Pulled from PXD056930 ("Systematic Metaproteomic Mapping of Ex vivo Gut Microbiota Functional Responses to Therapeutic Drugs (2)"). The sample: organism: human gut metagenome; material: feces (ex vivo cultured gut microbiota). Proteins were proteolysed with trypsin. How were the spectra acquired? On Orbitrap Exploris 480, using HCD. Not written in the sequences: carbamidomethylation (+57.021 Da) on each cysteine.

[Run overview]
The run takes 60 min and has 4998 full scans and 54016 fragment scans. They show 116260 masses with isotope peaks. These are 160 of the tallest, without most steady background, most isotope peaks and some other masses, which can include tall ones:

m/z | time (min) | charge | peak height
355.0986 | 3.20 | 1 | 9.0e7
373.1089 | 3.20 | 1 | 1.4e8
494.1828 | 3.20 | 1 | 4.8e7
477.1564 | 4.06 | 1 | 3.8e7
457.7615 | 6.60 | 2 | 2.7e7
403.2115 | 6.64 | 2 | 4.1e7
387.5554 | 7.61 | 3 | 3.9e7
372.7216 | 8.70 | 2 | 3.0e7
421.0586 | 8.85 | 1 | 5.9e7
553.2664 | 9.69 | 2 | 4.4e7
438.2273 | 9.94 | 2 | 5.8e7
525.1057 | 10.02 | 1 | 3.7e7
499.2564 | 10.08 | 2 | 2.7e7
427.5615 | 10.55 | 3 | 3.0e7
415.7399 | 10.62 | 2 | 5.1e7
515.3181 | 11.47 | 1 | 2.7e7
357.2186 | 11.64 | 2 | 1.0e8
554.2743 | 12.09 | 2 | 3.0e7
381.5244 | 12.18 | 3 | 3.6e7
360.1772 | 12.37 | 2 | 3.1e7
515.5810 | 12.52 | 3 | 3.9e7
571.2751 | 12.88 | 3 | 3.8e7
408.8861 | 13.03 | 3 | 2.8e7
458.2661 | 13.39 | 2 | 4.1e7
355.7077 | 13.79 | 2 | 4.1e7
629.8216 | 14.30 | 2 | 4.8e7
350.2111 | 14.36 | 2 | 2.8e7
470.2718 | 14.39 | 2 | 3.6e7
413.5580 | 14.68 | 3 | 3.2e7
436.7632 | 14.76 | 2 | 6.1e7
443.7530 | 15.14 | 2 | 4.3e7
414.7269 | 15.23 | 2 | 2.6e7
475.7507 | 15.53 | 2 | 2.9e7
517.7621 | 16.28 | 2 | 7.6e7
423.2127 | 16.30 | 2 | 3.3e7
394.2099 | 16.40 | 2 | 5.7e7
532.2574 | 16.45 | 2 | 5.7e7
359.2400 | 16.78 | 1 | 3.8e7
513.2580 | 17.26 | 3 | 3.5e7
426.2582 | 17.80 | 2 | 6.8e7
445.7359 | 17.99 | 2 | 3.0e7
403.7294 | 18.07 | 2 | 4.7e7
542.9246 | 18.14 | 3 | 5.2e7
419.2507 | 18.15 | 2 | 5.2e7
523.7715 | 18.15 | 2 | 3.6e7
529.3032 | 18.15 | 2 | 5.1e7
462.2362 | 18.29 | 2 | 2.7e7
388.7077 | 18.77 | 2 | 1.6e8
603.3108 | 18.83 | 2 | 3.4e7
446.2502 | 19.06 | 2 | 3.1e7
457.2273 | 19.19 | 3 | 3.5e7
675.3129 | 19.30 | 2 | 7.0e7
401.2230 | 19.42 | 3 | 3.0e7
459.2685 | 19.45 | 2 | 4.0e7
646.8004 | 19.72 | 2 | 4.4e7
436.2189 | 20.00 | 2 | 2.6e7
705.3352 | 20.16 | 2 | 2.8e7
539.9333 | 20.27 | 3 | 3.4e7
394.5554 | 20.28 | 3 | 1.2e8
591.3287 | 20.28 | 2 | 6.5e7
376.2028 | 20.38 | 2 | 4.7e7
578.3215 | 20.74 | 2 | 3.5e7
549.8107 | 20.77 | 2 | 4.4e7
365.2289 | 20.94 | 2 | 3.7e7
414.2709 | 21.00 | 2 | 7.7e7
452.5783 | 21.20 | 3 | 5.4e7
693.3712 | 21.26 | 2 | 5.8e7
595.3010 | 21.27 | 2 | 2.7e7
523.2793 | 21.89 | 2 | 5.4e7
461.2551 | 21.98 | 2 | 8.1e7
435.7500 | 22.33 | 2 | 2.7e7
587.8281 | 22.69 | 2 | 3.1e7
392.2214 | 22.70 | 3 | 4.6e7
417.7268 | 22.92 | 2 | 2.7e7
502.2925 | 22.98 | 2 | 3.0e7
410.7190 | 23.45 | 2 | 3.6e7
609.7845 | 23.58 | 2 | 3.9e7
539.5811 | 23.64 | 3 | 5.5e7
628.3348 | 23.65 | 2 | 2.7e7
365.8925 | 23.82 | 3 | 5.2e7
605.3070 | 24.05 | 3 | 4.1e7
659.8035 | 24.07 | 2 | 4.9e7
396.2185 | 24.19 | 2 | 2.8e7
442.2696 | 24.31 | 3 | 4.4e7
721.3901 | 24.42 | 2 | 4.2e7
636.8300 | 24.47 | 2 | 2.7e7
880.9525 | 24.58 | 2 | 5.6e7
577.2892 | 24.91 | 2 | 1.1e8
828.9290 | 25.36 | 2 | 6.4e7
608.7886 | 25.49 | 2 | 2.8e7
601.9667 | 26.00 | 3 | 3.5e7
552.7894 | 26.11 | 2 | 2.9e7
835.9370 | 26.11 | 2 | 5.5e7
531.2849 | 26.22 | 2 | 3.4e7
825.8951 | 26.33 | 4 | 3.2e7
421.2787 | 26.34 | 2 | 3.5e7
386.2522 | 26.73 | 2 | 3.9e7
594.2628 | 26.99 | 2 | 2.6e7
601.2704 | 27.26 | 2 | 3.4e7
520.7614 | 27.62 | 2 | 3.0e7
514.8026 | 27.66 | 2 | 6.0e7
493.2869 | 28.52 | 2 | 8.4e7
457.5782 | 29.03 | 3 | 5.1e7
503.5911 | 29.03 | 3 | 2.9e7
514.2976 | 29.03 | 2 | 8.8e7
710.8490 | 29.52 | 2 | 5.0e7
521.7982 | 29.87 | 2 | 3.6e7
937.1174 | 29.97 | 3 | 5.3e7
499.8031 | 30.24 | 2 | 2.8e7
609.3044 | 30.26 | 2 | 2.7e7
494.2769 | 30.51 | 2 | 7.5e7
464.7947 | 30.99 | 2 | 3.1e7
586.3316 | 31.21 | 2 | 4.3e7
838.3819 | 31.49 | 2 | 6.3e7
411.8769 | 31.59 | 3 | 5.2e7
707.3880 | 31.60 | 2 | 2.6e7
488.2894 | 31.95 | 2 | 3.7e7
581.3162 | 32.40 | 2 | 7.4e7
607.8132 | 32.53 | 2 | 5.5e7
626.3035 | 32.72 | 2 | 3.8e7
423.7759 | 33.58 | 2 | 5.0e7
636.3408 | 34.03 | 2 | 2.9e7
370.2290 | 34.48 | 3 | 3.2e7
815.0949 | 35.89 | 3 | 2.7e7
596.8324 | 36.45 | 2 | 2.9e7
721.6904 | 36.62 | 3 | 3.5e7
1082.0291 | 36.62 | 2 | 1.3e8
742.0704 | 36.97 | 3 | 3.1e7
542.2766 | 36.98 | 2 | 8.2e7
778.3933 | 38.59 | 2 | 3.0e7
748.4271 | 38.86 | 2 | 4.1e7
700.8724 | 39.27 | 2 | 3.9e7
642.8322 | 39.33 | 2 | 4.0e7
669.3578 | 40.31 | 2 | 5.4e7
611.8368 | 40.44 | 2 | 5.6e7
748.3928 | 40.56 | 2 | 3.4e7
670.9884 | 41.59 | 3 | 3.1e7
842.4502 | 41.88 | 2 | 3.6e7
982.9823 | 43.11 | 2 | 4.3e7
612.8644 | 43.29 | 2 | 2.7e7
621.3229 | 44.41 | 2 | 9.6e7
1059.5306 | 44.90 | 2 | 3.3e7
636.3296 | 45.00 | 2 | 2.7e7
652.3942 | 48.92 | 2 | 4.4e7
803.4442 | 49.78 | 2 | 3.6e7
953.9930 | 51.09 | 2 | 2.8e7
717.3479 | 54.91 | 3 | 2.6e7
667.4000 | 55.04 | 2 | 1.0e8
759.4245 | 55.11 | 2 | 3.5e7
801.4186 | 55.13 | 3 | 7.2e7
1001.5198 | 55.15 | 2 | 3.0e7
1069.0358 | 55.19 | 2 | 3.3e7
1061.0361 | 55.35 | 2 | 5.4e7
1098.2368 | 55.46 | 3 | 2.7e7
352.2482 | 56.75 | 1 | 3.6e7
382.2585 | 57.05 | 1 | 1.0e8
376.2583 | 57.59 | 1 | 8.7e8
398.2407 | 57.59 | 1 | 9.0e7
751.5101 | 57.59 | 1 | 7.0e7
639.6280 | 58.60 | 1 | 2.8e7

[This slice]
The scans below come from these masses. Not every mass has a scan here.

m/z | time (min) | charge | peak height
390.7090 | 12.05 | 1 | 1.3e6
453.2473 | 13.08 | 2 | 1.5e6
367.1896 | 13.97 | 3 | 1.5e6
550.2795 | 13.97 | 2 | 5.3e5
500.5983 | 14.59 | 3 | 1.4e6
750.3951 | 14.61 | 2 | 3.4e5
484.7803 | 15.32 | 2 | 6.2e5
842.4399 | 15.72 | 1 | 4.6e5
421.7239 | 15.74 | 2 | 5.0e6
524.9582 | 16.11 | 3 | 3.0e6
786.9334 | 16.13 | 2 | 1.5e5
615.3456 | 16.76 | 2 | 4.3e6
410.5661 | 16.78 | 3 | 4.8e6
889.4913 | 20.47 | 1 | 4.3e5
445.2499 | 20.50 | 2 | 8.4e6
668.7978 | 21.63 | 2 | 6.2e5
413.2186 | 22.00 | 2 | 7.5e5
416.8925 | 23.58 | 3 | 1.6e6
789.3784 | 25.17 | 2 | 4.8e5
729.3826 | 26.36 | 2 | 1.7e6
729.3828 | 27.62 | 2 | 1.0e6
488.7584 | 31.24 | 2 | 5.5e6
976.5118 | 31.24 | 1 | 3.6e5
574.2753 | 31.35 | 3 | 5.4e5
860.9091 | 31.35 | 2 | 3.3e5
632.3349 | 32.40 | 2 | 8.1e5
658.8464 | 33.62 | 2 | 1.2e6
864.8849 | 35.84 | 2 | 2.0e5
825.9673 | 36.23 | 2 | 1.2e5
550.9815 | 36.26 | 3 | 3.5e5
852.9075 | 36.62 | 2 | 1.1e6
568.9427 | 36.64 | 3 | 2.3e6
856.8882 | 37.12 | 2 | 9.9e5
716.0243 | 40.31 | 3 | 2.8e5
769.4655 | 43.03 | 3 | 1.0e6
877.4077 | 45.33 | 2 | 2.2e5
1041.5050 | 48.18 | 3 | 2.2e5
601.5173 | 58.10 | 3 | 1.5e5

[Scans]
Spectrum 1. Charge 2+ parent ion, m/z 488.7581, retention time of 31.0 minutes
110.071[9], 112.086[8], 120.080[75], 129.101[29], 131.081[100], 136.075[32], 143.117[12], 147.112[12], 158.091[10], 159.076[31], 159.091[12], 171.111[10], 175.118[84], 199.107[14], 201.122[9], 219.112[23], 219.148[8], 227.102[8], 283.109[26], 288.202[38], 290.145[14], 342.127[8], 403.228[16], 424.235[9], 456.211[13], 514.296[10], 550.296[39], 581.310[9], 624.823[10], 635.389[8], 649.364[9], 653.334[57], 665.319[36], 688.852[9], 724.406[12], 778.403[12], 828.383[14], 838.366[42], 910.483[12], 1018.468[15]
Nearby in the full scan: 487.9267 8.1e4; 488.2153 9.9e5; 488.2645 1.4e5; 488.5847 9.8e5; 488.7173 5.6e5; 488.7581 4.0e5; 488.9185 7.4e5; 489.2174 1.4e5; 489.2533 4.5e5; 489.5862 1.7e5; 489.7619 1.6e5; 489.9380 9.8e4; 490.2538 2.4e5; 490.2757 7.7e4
Peak identities: 112.086 immonium R-17, 120.080 immonium F, 158.091 y(1)-17, 171.111 a(2), 175.118 y(1), 199.107 b(2), 342.127 PED internal, 649.364 y(5), 778.403 y(6)
What it could be: {"TPEDVLFR": 0.90}

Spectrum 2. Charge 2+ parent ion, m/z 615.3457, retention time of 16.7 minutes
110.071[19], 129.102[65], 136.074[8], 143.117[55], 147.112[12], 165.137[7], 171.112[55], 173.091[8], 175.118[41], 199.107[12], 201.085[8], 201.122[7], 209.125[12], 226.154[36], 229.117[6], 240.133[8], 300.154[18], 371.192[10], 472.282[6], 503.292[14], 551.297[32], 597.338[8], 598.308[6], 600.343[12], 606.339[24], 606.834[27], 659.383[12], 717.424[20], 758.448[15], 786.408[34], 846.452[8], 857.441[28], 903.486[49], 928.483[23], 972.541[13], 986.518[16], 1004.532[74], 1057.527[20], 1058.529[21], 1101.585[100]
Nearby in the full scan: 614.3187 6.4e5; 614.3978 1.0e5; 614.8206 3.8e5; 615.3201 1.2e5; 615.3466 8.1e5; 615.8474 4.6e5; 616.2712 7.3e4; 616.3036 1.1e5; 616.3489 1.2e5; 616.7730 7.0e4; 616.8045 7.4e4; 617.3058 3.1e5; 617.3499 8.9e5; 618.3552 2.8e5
Peak identities: 175.118 y(1), 199.107 PT internal, 201.122 LS internal, 226.154 b(2), 503.292 y(4), 551.297 y(10)(2+), 606.339 precursor-18(2+), 606.834 precursor-17(2+), 717.424 y(6), 903.486 y(8), 986.518 y(9)-18, 1004.532 y(9), 1101.585 y(10)
What it could be: {"KPTGETLSIQR": 0.99}
Further peaks fit a co-eluting peptide: AVEAAGEQSPIR/2 at m/z 614.32, with 171.112 b(2), 300.154 b(3), 371.192 b(4), 600.343 y(5), 786.408 y(7), 857.441 y(8), 928.483 y(9), 1057.527 y(10)

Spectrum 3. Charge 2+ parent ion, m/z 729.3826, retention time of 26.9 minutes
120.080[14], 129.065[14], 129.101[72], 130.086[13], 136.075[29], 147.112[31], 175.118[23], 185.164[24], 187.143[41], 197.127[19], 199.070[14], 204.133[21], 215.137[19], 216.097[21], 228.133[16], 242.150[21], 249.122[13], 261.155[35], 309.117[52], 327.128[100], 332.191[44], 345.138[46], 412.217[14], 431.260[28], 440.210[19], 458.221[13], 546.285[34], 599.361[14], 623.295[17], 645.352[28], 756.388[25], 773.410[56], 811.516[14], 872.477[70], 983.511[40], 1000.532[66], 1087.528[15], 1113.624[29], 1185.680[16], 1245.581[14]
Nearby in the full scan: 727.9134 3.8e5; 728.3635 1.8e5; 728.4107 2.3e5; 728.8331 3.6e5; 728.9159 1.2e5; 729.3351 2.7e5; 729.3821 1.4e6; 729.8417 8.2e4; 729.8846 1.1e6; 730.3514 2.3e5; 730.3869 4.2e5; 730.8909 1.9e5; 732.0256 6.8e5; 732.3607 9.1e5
Peak identities: 129.065 AG internal, 129.101 y(1)-18, 130.086 y(1)-17, 147.112 y(1), 199.070 b(2)-18, 204.133 y(2), 216.097 SQ internal, 228.133 QV internal, 242.150 QI internal, 261.155 y(3), 327.128 b(3)-18, 332.191 y(4), 345.138 b(3), 431.260 y(5), 440.210 b(4)-18, 458.221 b(4), 546.285 y(6), 645.352 y(7), 756.388 y(8)-17, 773.410 y(8), 872.477 y(9), 983.511 y(10)-17, 1000.532 y(10), 1113.624 y(11)
What it could be: {"ESQIQVQVDVAGGK": 0.99}

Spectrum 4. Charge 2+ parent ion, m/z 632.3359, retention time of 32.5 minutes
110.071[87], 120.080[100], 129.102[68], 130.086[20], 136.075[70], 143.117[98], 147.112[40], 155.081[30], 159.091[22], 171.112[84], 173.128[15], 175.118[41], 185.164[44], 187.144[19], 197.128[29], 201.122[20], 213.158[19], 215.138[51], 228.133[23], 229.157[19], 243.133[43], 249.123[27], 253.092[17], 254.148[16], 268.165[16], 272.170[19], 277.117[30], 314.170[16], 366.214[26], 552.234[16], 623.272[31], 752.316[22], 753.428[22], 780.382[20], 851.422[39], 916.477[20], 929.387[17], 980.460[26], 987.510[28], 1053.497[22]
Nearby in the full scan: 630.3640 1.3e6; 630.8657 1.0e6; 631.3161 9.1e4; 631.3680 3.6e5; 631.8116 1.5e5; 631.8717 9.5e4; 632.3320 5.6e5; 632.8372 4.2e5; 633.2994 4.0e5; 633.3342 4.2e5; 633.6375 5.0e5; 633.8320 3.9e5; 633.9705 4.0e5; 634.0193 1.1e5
Peak identities: 110.071 immonium H, 143.117 a(2), 171.112 b(2), 229.157 y(2), 314.170 IEA internal, 366.214 y(3), 780.382 y(7), 851.422 y(8), 980.460 y(9)
What it could be: {"AVIEAAEDVHPL": 0.99}

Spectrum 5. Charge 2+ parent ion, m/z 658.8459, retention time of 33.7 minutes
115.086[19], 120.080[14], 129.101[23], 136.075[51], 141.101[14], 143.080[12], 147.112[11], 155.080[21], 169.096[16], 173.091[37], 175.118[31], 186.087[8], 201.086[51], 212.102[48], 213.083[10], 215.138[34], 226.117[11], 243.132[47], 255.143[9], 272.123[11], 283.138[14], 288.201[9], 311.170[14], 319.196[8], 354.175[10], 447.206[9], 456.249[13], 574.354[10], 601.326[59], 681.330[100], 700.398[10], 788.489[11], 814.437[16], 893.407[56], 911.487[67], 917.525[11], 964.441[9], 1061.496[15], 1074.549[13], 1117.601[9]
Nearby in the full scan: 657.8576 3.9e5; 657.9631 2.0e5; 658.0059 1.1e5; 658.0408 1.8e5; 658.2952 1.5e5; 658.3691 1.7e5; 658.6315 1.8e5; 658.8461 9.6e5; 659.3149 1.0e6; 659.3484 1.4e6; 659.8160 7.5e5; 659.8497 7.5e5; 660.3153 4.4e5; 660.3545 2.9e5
Peak identities: 136.075 immonium Y, 175.118 y(1), 215.138 a(2), 243.132 b(2), 288.201 y(2), 311.170 PNV internal, 456.249 y(8)(2+), 601.326 y(5), 700.398 y(6), 814.437 y(7), 911.487 y(8), 1074.549 y(9)
What it could be: {"LEYPNVPSELR": 0.99}

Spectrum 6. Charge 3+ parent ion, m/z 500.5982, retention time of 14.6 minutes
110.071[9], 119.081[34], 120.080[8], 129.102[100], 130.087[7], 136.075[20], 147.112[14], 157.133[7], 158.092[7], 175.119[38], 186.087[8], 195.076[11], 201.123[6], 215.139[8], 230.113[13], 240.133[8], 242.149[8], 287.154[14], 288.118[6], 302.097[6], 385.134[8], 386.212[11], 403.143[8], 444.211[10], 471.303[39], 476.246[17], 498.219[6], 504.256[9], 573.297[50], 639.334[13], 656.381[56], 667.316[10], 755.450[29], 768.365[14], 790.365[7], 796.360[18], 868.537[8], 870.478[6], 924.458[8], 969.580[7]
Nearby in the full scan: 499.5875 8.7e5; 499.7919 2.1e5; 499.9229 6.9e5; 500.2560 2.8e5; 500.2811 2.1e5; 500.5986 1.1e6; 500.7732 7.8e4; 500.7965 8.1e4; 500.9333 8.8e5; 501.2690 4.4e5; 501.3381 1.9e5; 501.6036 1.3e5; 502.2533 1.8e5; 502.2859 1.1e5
Peak identities: 158.092 y(1)-17, 175.119 y(1), 230.113 b(2), 288.118 GET internal, 302.097 DGE internal, 385.134 b(4)-17, 403.143 DGET internal, 471.303 y(4), 656.381 y(6), 755.450 y(7), 868.537 y(8), 969.580 y(9)
What it could be: {"TQDGETLVGQPAKR": 0.99}

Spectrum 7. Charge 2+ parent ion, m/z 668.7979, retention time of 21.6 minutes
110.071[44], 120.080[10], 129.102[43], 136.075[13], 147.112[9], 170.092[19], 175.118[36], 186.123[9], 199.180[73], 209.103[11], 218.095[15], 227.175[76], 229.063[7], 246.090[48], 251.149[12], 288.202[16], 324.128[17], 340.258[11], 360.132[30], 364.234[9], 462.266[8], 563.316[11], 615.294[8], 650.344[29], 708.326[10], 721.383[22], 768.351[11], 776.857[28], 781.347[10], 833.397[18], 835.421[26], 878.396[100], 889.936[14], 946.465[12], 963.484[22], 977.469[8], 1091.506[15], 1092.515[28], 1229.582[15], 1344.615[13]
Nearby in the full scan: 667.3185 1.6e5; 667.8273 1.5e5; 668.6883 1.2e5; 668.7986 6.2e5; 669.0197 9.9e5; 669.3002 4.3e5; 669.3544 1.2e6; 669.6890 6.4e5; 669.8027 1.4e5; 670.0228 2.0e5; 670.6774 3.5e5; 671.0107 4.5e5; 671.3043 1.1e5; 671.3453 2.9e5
Peak identities: 136.075 immonium Y, 175.118 y(1), 218.095 a(2), 229.063 b(2)-17, 246.090 b(2), 360.132 b(3), 781.347 y(6), 878.396 y(7), 977.469 y(8), 1091.506 y(9)
What it could be: {"NMNVPGEEQYR": 0.99}
Further peaks fit a co-eluting peptide: ILILHADHEQNASTSTVR/3 at m/z 669.02, with 227.175 b(2), 340.258 b(3), 462.266 y(4), 563.316 y(5), 650.344 y(6), 721.383 y(7), 835.421 y(8), 963.484 y(9), 1229.582 y(11), 1344.615 y(12)

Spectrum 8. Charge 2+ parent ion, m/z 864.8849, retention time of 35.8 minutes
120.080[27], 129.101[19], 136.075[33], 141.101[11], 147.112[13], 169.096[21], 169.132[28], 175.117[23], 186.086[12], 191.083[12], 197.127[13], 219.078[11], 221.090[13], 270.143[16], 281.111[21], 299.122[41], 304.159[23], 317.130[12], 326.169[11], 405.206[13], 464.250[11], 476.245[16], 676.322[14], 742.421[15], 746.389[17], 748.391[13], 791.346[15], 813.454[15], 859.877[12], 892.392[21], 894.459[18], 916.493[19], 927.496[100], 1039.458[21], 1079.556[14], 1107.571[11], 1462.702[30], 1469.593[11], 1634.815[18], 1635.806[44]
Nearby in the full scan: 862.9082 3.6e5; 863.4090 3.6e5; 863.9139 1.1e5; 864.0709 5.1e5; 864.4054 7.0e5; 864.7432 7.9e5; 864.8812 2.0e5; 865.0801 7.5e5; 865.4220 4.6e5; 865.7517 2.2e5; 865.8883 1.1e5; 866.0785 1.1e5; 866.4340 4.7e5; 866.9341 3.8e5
Peak identities: 136.075 immonium Y, 175.117 y(1), 191.083 a(2), 219.078 b(2), 746.389 y(7), 916.493 y(9), 1079.556 y(10)
What it could be: {"M(ox)ANDSDYGLGGAVWTR": 0.90}

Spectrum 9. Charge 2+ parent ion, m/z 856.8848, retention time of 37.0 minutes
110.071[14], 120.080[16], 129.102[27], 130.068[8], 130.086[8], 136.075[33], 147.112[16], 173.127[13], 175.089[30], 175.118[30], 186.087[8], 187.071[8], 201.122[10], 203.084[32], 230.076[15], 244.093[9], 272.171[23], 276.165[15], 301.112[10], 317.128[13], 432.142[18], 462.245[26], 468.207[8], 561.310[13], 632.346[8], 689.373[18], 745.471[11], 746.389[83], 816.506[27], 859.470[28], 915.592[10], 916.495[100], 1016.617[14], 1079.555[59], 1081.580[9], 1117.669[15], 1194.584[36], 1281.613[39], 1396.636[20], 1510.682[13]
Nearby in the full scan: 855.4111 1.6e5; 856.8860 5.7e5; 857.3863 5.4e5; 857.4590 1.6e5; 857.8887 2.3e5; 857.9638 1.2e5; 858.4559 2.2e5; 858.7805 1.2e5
Against scan 8, the neutral mass is about 16.00 Da lighter. The peaks in common include scan 8's y(1), y(7), y(9) and y(10). Moved by the same mass: scan 8's b(2) to 203.084.
Peak identities: 136.075 immonium Y, 175.089 a(2), 175.118 y(1), 186.087 AN internal, 203.084 b(2), 230.076 ND internal, 276.165 y(2), 301.112 AND internal, 317.128 b(3), 462.245 y(3), 561.310 y(4), 632.346 y(5), 689.373 y(6), 746.389 y(7), 859.470 y(8), 916.495 y(9), 1079.555 y(10), 1194.584 y(11), 1281.613 y(12), 1396.636 y(13), 1510.682 y(14)
What it could be: {"MANDSDYGLGGAVWTR": 0.99}

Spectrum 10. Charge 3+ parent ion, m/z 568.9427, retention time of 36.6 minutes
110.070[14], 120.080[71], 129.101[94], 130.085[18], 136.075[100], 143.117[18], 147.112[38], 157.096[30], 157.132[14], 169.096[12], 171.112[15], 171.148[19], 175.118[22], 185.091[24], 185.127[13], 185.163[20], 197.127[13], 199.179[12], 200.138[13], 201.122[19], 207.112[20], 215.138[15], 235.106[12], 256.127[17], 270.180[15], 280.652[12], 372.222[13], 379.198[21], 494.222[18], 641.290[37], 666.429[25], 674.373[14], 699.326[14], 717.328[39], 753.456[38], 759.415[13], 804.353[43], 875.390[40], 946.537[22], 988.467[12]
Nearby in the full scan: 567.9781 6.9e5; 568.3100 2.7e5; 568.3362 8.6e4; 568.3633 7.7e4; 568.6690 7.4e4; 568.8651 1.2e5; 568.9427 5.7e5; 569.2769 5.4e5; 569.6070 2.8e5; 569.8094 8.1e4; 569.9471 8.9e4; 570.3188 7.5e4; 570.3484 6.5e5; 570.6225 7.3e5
Peak identities: 120.080 immonium F, 129.101 y(1)-18, 130.085 y(1)-17, 136.075 immonium Y, 147.112 y(1), 157.132 IA-28 internal, 185.127 IA internal, 207.112 AY-28 internal, 235.106 AY internal, 379.198 y(3), 494.222 y(4), 641.290 y(5), 699.326 b(7)-18, 717.328 b(7), 804.353 y(6), 875.390 y(7), 988.467 y(8)
What it could be: {"GTKDSVEIAYFDTMK": 0.99}

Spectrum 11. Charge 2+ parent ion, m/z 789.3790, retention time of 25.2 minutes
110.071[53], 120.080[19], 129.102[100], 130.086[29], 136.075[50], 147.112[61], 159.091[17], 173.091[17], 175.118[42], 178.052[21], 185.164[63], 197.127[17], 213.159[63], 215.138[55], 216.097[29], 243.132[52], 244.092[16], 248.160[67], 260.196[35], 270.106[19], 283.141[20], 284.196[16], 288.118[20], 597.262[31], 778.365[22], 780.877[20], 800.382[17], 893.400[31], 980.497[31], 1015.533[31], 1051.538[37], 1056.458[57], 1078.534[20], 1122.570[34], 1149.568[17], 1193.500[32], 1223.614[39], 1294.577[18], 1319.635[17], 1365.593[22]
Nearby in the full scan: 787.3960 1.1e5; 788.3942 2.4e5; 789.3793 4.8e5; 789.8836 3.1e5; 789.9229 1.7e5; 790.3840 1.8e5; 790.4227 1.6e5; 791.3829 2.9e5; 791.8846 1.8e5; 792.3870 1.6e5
Peak identities: no assignments
What it could be: no peptide assigned

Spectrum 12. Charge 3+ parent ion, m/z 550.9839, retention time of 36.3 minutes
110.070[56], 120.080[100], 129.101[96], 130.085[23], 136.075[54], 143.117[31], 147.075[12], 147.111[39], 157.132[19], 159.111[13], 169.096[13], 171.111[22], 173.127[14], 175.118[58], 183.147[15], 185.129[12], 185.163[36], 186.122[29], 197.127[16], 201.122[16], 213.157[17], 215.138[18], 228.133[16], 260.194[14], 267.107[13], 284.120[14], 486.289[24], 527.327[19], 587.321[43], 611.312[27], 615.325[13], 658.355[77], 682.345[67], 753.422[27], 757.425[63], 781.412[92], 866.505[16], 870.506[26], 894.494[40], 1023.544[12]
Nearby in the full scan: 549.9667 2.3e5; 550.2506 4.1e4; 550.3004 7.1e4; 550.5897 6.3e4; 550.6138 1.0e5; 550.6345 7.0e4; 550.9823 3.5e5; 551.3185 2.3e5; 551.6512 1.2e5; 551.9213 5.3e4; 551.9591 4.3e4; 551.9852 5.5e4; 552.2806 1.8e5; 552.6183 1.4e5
Peak identities: 175.118 y(1), 587.321 y(5), 611.312 b(5), 658.355 y(6), 682.345 b(6), 753.422 a(7), 757.425 y(7), 781.412 b(7), 866.505 a(8), 870.506 y(8), 894.494 b(8)
What it could be: {"RPELDAVIVANNIAR": 0.99}

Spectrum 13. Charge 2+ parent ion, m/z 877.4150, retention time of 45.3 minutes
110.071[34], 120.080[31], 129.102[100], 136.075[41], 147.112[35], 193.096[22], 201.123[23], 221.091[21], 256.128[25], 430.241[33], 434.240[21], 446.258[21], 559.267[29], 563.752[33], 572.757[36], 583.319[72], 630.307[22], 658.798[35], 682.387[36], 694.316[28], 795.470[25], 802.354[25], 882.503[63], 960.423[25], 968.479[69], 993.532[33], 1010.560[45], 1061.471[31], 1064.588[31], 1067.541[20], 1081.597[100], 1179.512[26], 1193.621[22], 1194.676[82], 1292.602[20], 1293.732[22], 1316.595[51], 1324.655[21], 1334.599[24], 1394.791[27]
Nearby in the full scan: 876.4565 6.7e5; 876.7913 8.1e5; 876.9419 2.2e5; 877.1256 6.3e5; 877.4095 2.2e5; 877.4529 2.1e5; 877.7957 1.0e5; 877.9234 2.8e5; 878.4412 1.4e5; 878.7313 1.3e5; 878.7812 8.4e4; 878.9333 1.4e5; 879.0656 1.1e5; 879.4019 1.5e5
Peak identities: 129.102 y(1)-18, 136.075 immonium Y, 147.112 y(1), 193.096 a(2), 221.091 b(2), 1179.512 y(10), 1292.602 y(11)
What it could be: {"GYAGLLNEEIVDMDSK": 0.90}

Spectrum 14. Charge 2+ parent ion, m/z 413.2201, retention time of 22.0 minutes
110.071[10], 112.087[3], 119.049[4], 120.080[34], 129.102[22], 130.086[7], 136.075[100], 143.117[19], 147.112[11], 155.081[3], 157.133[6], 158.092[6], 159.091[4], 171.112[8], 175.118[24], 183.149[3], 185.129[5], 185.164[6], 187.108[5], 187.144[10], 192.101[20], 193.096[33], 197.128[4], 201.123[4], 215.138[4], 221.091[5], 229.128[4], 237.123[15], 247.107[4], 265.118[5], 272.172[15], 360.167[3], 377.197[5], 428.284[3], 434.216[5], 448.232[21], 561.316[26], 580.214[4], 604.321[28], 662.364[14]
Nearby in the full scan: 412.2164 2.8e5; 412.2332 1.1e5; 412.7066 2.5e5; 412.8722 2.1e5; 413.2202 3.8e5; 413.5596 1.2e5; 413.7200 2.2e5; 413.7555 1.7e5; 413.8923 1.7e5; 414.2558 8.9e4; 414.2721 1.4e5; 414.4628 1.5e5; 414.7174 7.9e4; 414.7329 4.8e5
Peak identities: 112.087 immonium R-17, 136.075 immonium Y, 157.133 IA-28 internal, 158.092 y(1)-17, 175.118 y(1), 185.129 IA internal, 187.144 TI-28 internal, 197.128 TI-18 internal, 215.138 TI internal, 229.128 y(2)-17, 237.123 a(2), 247.107 b(2)-18, 265.118 b(2), 360.167 y(3)-17, 377.197 y(3), 448.232 y(4), 561.316 y(5), 662.364 y(6)
What it could be: {"YTIAMAR": 0.99}

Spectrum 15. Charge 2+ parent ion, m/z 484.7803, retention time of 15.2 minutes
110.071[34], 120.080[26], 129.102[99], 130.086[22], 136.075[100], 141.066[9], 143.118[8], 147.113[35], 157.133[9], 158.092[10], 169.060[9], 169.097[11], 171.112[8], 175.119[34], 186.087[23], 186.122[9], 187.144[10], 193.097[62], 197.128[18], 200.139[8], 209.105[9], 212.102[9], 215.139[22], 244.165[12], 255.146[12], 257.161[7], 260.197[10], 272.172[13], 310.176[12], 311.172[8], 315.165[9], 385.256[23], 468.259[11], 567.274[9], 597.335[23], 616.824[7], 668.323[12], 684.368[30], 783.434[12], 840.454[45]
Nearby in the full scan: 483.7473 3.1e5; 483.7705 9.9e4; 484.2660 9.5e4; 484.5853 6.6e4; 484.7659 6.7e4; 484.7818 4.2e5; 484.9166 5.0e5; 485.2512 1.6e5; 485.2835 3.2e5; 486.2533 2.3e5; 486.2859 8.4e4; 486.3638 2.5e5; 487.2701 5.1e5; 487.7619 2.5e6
Peak identities: 158.092 y(1)-17, 169.097 b(2)-17, 175.119 y(1), 186.122 b(2), 255.146 y(2)-17, 272.172 y(2), 385.256 y(3), 567.274 b(6)-17, 597.335 y(5), 684.368 y(6), 783.434 y(7), 840.454 y(8)
What it could be: {"KGVSPDIPR": 0.99}

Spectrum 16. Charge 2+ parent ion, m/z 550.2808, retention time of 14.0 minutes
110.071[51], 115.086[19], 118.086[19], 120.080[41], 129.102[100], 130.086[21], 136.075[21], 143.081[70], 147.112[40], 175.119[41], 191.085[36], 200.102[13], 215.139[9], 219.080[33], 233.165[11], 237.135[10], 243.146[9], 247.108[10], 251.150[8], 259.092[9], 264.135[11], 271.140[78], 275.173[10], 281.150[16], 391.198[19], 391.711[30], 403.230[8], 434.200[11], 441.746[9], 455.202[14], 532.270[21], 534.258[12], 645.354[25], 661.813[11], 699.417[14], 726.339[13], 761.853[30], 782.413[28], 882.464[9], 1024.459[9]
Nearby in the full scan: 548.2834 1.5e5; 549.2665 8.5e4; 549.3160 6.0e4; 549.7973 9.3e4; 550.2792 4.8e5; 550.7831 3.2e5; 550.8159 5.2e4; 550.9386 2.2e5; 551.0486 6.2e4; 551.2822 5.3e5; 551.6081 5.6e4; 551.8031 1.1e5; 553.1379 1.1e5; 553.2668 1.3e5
Peak identities: 110.071 immonium H, 129.102 y(1)-18, 130.086 y(1)-17, 147.112 y(1), 191.085 a(2), 219.080 b(2), 275.173 y(3), 391.711 y(7)(2+), 403.230 y(4), 455.202 b(4), 532.270 y(5), 645.354 y(6), 782.413 y(7)
What it could be: {"SMVHIEQGAK": 0.99}

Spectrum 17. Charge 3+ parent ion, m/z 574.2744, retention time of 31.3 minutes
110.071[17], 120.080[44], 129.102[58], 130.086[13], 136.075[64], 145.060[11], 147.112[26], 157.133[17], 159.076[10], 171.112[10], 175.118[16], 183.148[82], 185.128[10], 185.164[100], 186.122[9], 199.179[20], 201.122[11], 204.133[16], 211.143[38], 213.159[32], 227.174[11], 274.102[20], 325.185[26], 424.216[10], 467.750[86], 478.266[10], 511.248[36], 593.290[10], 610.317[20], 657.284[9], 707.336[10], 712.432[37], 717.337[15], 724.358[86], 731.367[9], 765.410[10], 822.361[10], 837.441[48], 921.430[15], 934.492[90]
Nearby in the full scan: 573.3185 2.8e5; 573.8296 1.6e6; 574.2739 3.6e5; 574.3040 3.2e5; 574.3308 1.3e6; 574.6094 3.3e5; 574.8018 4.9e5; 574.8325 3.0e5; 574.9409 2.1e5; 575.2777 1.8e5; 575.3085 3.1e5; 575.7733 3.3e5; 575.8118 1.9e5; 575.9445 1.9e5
Compared with scan 10, this peptide measures about 16.00 Da heavier. Recurring here: scan 10's b(7) and y(1). Shifted by that mass: that scan's y(5) to 657.284.
Peak identities: 120.080 immonium F, 129.102 y(1)-18, 130.086 y(1)-17, 136.075 immonium Y, 147.112 y(1), 159.076 b(2), 593.290 y(5)-64, 657.284 y(5), 717.337 b(7)
What it could be: {"GTKDSVEIAYFDTM(ox)K": 0.90}

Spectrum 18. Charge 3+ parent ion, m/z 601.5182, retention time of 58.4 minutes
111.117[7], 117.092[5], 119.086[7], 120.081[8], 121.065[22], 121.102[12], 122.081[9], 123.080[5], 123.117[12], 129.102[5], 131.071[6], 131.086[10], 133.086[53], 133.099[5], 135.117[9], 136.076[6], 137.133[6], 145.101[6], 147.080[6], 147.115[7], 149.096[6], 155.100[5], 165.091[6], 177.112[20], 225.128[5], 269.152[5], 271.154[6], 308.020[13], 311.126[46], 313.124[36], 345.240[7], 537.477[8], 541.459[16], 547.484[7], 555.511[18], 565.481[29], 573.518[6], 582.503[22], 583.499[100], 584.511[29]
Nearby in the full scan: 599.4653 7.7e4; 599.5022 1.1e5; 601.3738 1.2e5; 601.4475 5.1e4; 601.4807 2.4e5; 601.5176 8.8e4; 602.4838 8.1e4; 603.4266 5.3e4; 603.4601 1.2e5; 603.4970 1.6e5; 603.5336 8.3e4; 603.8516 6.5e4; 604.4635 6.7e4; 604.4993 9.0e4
Peak identities: no assignments
What it could be: not identified

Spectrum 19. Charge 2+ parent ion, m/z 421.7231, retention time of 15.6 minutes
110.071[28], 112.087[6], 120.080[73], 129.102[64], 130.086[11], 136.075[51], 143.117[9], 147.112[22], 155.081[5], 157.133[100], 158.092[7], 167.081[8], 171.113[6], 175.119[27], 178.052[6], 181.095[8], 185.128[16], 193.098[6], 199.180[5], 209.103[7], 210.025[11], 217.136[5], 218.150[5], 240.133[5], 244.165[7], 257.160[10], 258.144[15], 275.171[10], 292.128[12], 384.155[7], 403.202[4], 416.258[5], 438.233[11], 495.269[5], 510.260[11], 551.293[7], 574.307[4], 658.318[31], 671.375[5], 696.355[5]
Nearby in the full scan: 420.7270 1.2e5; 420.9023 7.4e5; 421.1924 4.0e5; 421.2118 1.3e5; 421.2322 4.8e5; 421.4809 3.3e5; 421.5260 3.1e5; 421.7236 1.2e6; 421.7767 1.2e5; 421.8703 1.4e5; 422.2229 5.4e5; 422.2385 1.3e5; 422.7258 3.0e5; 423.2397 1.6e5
Peak identities: 129.102 y(1)-18, 130.086 y(1)-17, 136.075 immonium Y, 143.117 IG-28 internal, 147.112 y(1), 157.133 a(2), 171.113 IG internal, 185.128 b(2), 257.160 y(2)-18, 258.144 y(2)-17, 275.171 y(2), 292.128 YQ internal, 384.155 GYY internal, 438.233 y(3), 658.318 y(5)
What it could be: {"AIGYYQK": 0.95}

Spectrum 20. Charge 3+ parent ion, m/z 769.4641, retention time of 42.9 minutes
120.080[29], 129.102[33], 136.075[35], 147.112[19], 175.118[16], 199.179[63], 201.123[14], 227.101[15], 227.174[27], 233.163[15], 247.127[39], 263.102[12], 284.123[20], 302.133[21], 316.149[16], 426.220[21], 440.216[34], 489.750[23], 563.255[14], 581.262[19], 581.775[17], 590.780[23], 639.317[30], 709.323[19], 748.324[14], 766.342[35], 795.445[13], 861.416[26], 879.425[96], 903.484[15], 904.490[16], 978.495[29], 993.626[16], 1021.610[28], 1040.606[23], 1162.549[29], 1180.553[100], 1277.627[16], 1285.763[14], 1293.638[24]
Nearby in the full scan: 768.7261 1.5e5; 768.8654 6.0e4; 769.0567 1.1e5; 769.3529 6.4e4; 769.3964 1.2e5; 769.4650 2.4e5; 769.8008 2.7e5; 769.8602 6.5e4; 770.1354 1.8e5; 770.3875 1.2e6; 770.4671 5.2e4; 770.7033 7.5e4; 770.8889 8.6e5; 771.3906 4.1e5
Peak identities: 129.102 y(1)-18, 147.112 y(1), 199.179 a(2), 227.174 b(2), 1021.610 b(10), 1040.606 y(21)(2+), 1285.763 y(13)
What it could be: {"LIGSAQRVPVPTGSTTILVAVVK": 0.30, "LIGSAQRVPVPTGSTTLLVAVVK": 0.30}

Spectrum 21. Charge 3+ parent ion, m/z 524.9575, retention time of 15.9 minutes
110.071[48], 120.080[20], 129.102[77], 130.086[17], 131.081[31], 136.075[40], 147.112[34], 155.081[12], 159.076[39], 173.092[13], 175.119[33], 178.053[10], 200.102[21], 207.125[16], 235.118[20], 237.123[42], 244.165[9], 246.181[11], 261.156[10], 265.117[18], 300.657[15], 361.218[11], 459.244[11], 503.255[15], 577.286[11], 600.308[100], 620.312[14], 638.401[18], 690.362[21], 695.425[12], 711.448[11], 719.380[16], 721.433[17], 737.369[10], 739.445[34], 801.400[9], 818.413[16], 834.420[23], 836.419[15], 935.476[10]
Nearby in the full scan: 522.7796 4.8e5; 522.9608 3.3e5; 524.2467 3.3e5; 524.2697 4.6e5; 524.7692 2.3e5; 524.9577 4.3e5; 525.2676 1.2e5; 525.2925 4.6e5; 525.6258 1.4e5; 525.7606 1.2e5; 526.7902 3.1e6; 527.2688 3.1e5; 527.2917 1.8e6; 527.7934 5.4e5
Peak identities: 110.071 immonium H, 175.119 y(1), 300.657 y(6)(2+), 361.218 b(7)-18(2+), 503.255 y(5), 600.308 y(6), 638.401 b(6), 711.448 a(7), 721.433 b(7)-18, 737.369 y(7), 739.445 b(7), 834.420 y(8), 935.476 y(9)
What it could be: {"RAPTVLTPHPGEAAR": 0.90}

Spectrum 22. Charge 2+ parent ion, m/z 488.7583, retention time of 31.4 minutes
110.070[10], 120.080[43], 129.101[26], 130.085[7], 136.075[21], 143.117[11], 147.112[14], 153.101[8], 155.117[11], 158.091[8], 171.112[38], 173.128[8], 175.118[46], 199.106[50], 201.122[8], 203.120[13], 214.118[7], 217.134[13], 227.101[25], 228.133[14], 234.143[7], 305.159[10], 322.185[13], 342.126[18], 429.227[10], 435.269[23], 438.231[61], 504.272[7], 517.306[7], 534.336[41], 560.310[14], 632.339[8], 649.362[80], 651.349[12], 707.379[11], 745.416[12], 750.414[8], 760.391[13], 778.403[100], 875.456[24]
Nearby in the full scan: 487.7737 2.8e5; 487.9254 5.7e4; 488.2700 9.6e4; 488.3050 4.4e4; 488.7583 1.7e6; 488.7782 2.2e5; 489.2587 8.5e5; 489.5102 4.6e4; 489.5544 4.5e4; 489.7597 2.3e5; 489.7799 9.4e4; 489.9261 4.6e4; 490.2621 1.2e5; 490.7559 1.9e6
The same precursor as scan 1 and at about the same time. Recurring here: that scan's b(2), y(1), y(5) and y(6).
Peak identities: 120.080 immonium F, 158.091 y(1)-17, 171.112 a(2), 175.118 y(1), 199.106 b(2), 227.101 PE internal, 305.159 y(2)-17, 322.185 y(2), 342.126 PED internal, 429.227 y(7)-18(2+), 435.269 y(3), 438.231 y(7)(2+), 517.306 y(4)-17, 534.336 y(4), 632.339 y(5)-17, 649.362 y(5), 760.391 y(6)-18, 778.403 y(6), 875.456 y(7)
What it could be: {"TPEDVLFR": 0.99}

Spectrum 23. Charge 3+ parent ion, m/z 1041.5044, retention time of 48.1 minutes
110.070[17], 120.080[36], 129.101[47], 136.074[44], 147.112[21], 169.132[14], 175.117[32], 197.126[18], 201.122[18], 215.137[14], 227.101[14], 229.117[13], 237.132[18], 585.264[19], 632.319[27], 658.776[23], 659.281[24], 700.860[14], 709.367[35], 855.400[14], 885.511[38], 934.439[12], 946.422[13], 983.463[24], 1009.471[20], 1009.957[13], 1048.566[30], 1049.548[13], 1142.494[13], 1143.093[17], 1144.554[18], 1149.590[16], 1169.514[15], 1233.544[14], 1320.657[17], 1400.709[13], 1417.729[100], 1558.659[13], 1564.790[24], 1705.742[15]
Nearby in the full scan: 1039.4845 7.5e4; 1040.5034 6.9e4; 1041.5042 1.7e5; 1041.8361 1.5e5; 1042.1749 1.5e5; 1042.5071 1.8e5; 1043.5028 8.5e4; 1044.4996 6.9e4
Peak identities: 110.070 immonium H, 120.080 immonium F, 136.074 immonium Y, 175.117 y(1), 201.122 LS internal, 237.132 b(2), 585.264 b(11)(2+), 658.776 b(12)(2+), 659.281 b(12)(2+)+i, 700.860 y(13)-17(2+), 709.367 y(13)(2+), 855.400 b(8), 885.511 y(8), 983.463 b(9), 1048.566 y(9), 1169.514 b(11), 1320.657 y(12), 1400.709 y(13)-17, 1417.729 y(13), 1558.659 b(14), 1564.790 y(14), 1705.742 b(15)
What it could be: {"VHGLSDVM(ox)QGEM(ox)LEFPGNTYGLALNLER": 0.90}

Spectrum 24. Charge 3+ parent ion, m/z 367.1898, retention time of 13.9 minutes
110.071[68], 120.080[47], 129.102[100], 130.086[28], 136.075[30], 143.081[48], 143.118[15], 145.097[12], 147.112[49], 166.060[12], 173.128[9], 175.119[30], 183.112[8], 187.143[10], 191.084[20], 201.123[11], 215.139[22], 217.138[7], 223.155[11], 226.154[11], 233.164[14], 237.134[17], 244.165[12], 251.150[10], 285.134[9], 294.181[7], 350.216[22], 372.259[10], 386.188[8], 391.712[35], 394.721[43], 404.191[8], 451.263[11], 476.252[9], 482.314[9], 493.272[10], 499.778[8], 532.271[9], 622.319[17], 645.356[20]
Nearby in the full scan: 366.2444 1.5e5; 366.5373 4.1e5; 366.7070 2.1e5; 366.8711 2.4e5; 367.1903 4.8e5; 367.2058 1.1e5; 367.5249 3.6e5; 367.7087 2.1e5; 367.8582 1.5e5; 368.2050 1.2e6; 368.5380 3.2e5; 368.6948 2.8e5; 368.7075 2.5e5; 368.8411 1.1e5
The same neutral mass as scan 16, at another charge and at about the same time. The peaks in common include that scan's y(1), y(5), y(6) and y(7)(2+).
Peak identities: 110.071 immonium H, 129.102 y(1)-18, 130.086 y(1)-17, 147.112 y(1), 191.084 a(2), 201.123 y(2)-17, 350.216 VHI internal, 391.712 y(7)(2+), 404.191 b(7)-18(2+), 532.271 y(5), 645.356 y(6)
What it could be: {"SMVHIEQGAK": 0.90}

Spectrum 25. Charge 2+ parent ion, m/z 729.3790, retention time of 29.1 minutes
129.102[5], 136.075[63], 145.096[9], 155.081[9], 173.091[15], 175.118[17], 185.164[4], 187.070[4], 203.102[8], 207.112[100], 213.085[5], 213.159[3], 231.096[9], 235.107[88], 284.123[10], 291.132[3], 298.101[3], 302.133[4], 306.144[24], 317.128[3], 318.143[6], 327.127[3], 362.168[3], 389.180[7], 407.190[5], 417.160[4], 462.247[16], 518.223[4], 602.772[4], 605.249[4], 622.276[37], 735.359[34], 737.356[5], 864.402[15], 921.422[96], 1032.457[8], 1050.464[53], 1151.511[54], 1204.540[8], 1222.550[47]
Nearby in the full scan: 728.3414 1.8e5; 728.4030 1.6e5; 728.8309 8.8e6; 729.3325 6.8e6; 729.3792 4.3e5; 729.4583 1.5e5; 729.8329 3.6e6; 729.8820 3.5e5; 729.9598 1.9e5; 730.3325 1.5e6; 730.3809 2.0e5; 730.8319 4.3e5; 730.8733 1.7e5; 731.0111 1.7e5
Peak identities: 129.102 y(1)-18, 327.127 b(3)-18
What it could be: {"ESQIQVQVDVAGGK": 0.60}
Further peaks fit a co-eluting peptide: AYATEGEICGVMR/2 at m/z 728.83, with 175.118 y(1), 235.107 b(2), 306.144 b(3), 407.190 b(4), 462.247 y(4), 622.276 y(5), 735.359 y(6), 864.402 y(7), 921.422 y(8), 1050.464 y(9), 1151.511 b(11), 1222.550 y(11)

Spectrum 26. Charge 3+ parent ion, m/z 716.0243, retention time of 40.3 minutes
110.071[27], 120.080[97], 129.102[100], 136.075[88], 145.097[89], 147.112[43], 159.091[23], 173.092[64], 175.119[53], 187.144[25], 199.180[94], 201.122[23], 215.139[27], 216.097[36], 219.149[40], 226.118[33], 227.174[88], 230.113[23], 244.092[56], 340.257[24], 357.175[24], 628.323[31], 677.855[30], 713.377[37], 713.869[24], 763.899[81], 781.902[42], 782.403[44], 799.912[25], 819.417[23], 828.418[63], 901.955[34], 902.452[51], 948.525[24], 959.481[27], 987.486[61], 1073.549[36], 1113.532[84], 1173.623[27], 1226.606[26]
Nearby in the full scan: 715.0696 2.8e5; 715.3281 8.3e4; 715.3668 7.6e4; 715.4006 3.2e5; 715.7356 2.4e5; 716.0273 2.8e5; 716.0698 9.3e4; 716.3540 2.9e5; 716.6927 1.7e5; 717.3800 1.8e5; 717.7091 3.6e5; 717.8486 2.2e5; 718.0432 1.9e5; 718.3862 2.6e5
Peak identities: 120.080 immonium F, 136.075 immonium Y, 145.097 a(2), 173.092 b(2), 175.119 y(1), 230.113 b(3), 628.323 y(10)(2+), 677.855 y(11)(2+), 713.377 y(12)(2+), 763.899 y(13)(2+), 819.417 y(14)-18(2+), 828.418 y(14)(2+), 901.955 y(15)(2+), 902.452 y(15)(2+)+i, 987.486 y(17)(2+)
What it could be: {"TAGNFETAVSSPYLETFRR": 0.99}

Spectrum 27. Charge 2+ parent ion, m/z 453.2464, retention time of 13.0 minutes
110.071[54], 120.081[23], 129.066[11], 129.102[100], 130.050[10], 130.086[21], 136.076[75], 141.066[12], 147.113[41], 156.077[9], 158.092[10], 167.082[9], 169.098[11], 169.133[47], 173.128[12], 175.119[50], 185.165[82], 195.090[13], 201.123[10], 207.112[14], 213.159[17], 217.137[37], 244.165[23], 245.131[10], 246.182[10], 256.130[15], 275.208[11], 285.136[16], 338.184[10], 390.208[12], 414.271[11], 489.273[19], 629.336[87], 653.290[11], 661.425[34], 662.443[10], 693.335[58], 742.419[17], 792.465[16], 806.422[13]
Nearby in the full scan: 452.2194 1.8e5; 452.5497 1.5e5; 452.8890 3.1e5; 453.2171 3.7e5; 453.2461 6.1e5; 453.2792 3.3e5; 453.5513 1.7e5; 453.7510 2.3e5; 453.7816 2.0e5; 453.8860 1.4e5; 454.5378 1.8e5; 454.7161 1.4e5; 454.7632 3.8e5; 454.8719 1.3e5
Peak identities: 158.092 y(1)-17, 175.119 y(1), 185.165 a(2), 213.159 b(2), 390.208 y(3), 489.273 y(4), 629.336 y(6)-64, 693.335 y(6), 742.419 y(7)-64, 806.422 y(7)
What it could be: {"VLGM(ox)VTNR": 0.99}

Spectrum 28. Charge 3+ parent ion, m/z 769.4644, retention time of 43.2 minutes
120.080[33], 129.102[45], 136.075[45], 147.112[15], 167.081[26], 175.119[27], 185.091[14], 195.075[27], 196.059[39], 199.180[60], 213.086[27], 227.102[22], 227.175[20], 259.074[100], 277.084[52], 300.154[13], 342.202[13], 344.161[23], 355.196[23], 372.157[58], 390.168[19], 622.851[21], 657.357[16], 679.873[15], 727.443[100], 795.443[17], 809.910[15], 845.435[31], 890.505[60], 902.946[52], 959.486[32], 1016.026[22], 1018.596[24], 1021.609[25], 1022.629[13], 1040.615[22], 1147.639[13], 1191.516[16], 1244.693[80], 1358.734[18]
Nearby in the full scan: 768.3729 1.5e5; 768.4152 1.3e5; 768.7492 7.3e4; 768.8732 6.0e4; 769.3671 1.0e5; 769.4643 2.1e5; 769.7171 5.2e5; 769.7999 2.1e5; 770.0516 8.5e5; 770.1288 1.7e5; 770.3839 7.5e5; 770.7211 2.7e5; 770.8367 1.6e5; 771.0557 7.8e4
Peak identities: 129.102 y(1)-18, 147.112 y(1), 199.180 a(2), 227.175 b(2), 1021.609 b(10), 1040.615 y(21)(2+)
What it could be: {"LIGSAQRVPVPTGSTTILVAVVK": 0.30, "LIGSAQRVPVPTGSTTLLVAVVK": 0.30}
Further peaks fit a co-eluting peptide: EM(ox)LLDAMENPEKYPQLTIR/3 at m/z 769.72, with 175.119 y(1), 277.084 b(2), 390.168 b(3), 727.443 y(6), 890.505 y(7), 1147.639 y(9), 1244.693 y(10), 1358.734 y(11)

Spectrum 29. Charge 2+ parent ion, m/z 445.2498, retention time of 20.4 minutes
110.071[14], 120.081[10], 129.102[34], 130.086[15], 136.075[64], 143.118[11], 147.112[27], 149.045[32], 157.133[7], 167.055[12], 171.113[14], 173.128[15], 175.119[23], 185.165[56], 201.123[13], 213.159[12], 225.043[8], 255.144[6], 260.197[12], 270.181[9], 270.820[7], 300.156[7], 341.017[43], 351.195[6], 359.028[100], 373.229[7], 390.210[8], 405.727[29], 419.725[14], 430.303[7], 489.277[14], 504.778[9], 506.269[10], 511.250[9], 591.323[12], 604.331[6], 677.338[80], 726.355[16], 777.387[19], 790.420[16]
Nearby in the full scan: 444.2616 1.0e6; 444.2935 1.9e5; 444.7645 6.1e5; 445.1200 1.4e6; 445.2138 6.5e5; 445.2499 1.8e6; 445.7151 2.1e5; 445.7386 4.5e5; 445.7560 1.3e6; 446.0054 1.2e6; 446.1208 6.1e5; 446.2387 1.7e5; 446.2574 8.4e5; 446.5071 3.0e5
Compared with scan 27, the neutral mass is about 15.99 Da lighter. Recurring here: that scan's b(2), y(1), y(3) and y(4). Moved by the same mass: that scan's y(6) to 677.338, y(7) to 790.420.
Peak identities: 175.119 y(1), 185.165 a(2), 213.159 b(2), 270.181 b(3), 390.210 y(3), 489.277 y(4), 677.338 y(6), 790.420 y(7)
What it could be: {"VLGMVTNR": 0.99}

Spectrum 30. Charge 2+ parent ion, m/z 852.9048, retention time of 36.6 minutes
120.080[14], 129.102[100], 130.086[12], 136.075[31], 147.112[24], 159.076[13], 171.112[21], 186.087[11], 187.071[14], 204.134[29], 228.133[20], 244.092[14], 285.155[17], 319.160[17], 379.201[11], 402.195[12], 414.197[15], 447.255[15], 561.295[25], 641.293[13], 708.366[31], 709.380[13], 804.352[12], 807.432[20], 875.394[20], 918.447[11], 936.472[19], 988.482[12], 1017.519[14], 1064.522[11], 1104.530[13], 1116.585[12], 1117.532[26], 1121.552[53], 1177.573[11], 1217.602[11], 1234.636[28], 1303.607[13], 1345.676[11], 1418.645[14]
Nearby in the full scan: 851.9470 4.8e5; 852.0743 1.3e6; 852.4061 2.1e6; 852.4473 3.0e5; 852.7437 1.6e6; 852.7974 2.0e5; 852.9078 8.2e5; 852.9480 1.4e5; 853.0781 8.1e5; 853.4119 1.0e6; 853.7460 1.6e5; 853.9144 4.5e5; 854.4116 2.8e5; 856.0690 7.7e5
The same neutral mass as scan 10, at another charge and at about the same time. Shared peaks include scan 10's y(1), y(3), y(5), y(6), y(7) and y(8).
Peak identities: 120.080 immonium F, 129.102 y(1)-18, 130.086 y(1)-17, 136.075 immonium Y, 147.112 y(1), 159.076 b(2), 379.201 y(3), 402.195 b(4), 641.293 y(5), 804.352 y(6), 875.394 y(7), 988.482 y(8), 1064.522 b(10), 1117.532 y(9), 1303.607 y(11), 1418.645 y(12)
What it could be: {"GTKDSVEIAYFDTMK": 0.90}

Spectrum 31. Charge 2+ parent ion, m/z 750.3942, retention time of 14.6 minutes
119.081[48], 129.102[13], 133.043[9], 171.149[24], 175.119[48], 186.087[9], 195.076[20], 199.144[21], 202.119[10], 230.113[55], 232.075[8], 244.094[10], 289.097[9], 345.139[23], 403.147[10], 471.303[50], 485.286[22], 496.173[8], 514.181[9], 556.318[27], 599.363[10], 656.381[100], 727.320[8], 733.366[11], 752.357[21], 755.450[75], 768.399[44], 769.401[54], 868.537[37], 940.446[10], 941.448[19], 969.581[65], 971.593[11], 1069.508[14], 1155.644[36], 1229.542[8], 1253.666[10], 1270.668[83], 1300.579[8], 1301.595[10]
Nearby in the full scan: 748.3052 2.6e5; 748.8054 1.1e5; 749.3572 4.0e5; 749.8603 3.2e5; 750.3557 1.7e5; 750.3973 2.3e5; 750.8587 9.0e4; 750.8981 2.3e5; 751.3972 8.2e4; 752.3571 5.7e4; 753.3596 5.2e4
The same neutral mass as scan 6, at another charge and at about the same time. The peaks in common include scan 6's b(2), y(1), y(4), y(6), y(7), y(8) and y(9).
Peak identities: 175.119 y(1), 186.087 GQ internal, 202.119 a(2), 230.113 b(2), 244.094 QD internal, 345.139 b(3), 403.147 DGET internal, 471.303 y(4), 514.181 b(5)-17, 599.363 y(5), 656.381 y(6), 727.320 b(7)-18, 755.450 y(7), 868.537 y(8), 969.581 y(9), 1155.644 y(11), 1270.668 y(12)
What it could be: {"TQDGETLVGQPAKR": 0.99}

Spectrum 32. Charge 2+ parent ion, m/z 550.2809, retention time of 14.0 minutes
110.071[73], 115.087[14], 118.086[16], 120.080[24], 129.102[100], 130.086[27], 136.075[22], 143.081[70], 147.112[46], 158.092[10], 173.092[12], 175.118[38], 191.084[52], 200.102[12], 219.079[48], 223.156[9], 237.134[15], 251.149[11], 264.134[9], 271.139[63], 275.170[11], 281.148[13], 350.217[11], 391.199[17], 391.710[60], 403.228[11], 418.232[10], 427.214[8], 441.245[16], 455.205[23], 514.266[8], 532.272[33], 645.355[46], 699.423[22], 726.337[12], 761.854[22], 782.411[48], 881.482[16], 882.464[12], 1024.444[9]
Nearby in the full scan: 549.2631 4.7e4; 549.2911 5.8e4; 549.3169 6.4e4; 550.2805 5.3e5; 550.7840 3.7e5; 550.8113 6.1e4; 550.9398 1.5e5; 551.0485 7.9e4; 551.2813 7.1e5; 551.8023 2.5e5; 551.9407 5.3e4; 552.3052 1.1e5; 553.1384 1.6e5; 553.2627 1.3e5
The same precursor as scan 16 and at about the same time. Shared peaks include that scan's b(4), y(1), y(3), y(4), y(5), y(6), y(7) and y(7)(2+).
Peak identities: 110.071 immonium H, 129.102 y(1)-18, 130.086 y(1)-17, 147.112 y(1), 191.084 a(2), 219.079 b(2), 223.156 HI-28 internal, 237.134 VH internal, 251.149 HI internal, 275.170 y(3), 350.217 VHI internal, 391.710 y(7)(2+), 403.228 y(4), 427.214 a(4), 441.245 y(8)(2+), 455.205 b(4), 514.266 y(5)-18, 532.272 y(5), 645.355 y(6), 782.411 y(7), 881.482 y(8)
What it could be: {"SMVHIEQGAK": 0.99}

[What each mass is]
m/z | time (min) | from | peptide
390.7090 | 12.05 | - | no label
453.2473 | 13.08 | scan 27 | VLGM(ox)VTNR
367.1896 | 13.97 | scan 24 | SMVHIEQGAK
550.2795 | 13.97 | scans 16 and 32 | SMVHIEQGAK
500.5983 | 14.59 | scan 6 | TQDGETLVGQPAKR
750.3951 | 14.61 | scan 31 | TQDGETLVGQPAKR
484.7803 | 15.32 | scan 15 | KGVSPDIPR
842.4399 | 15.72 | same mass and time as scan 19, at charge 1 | AIGYYQK
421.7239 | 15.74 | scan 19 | AIGYYQK
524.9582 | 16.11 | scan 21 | RAPTVLTPHPGEAAR
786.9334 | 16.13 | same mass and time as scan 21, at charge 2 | RAPTVLTPHPGEAAR
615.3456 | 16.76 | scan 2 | KPTGETLSIQR
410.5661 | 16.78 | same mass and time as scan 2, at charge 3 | KPTGETLSIQR
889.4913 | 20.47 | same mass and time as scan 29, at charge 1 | VLGMVTNR
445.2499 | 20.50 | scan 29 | VLGMVTNR
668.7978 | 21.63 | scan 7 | NMNVPGEEQYR
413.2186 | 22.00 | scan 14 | YTIAMAR
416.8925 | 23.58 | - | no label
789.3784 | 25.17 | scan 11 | no label
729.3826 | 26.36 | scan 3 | ESQIQVQVDVAGGK
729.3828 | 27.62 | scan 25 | ESQIQVQVDVAGGK (uncertain)
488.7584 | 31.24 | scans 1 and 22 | TPEDVLFR
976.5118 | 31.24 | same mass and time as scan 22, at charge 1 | TPEDVLFR
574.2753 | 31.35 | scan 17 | GTKDSVEIAYFDTM(ox)K
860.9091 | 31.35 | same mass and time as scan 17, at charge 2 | GTKDSVEIAYFDTM(ox)K
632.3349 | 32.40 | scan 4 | AVIEAAEDVHPL
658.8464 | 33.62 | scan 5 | LEYPNVPSELR
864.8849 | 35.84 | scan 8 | M(ox)ANDSDYGLGGAVWTR
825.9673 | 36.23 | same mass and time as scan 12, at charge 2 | RPELDAVIVANNIAR
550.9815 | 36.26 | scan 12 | RPELDAVIVANNIAR
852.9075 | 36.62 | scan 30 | GTKDSVEIAYFDTMK
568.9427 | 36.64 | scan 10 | GTKDSVEIAYFDTMK
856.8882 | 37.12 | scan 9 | MANDSDYGLGGAVWTR
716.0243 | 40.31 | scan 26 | TAGNFETAVSSPYLETFRR
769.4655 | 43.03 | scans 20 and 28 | LIGSAQRVPVPTGSTTILVAVVK (only a guess)
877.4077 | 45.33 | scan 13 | GYAGLLNEEIVDMDSK
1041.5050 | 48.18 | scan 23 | VHGLSDVM(ox)QGEM(ox)LEFPGNTYGLALNLER
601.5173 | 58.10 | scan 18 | no label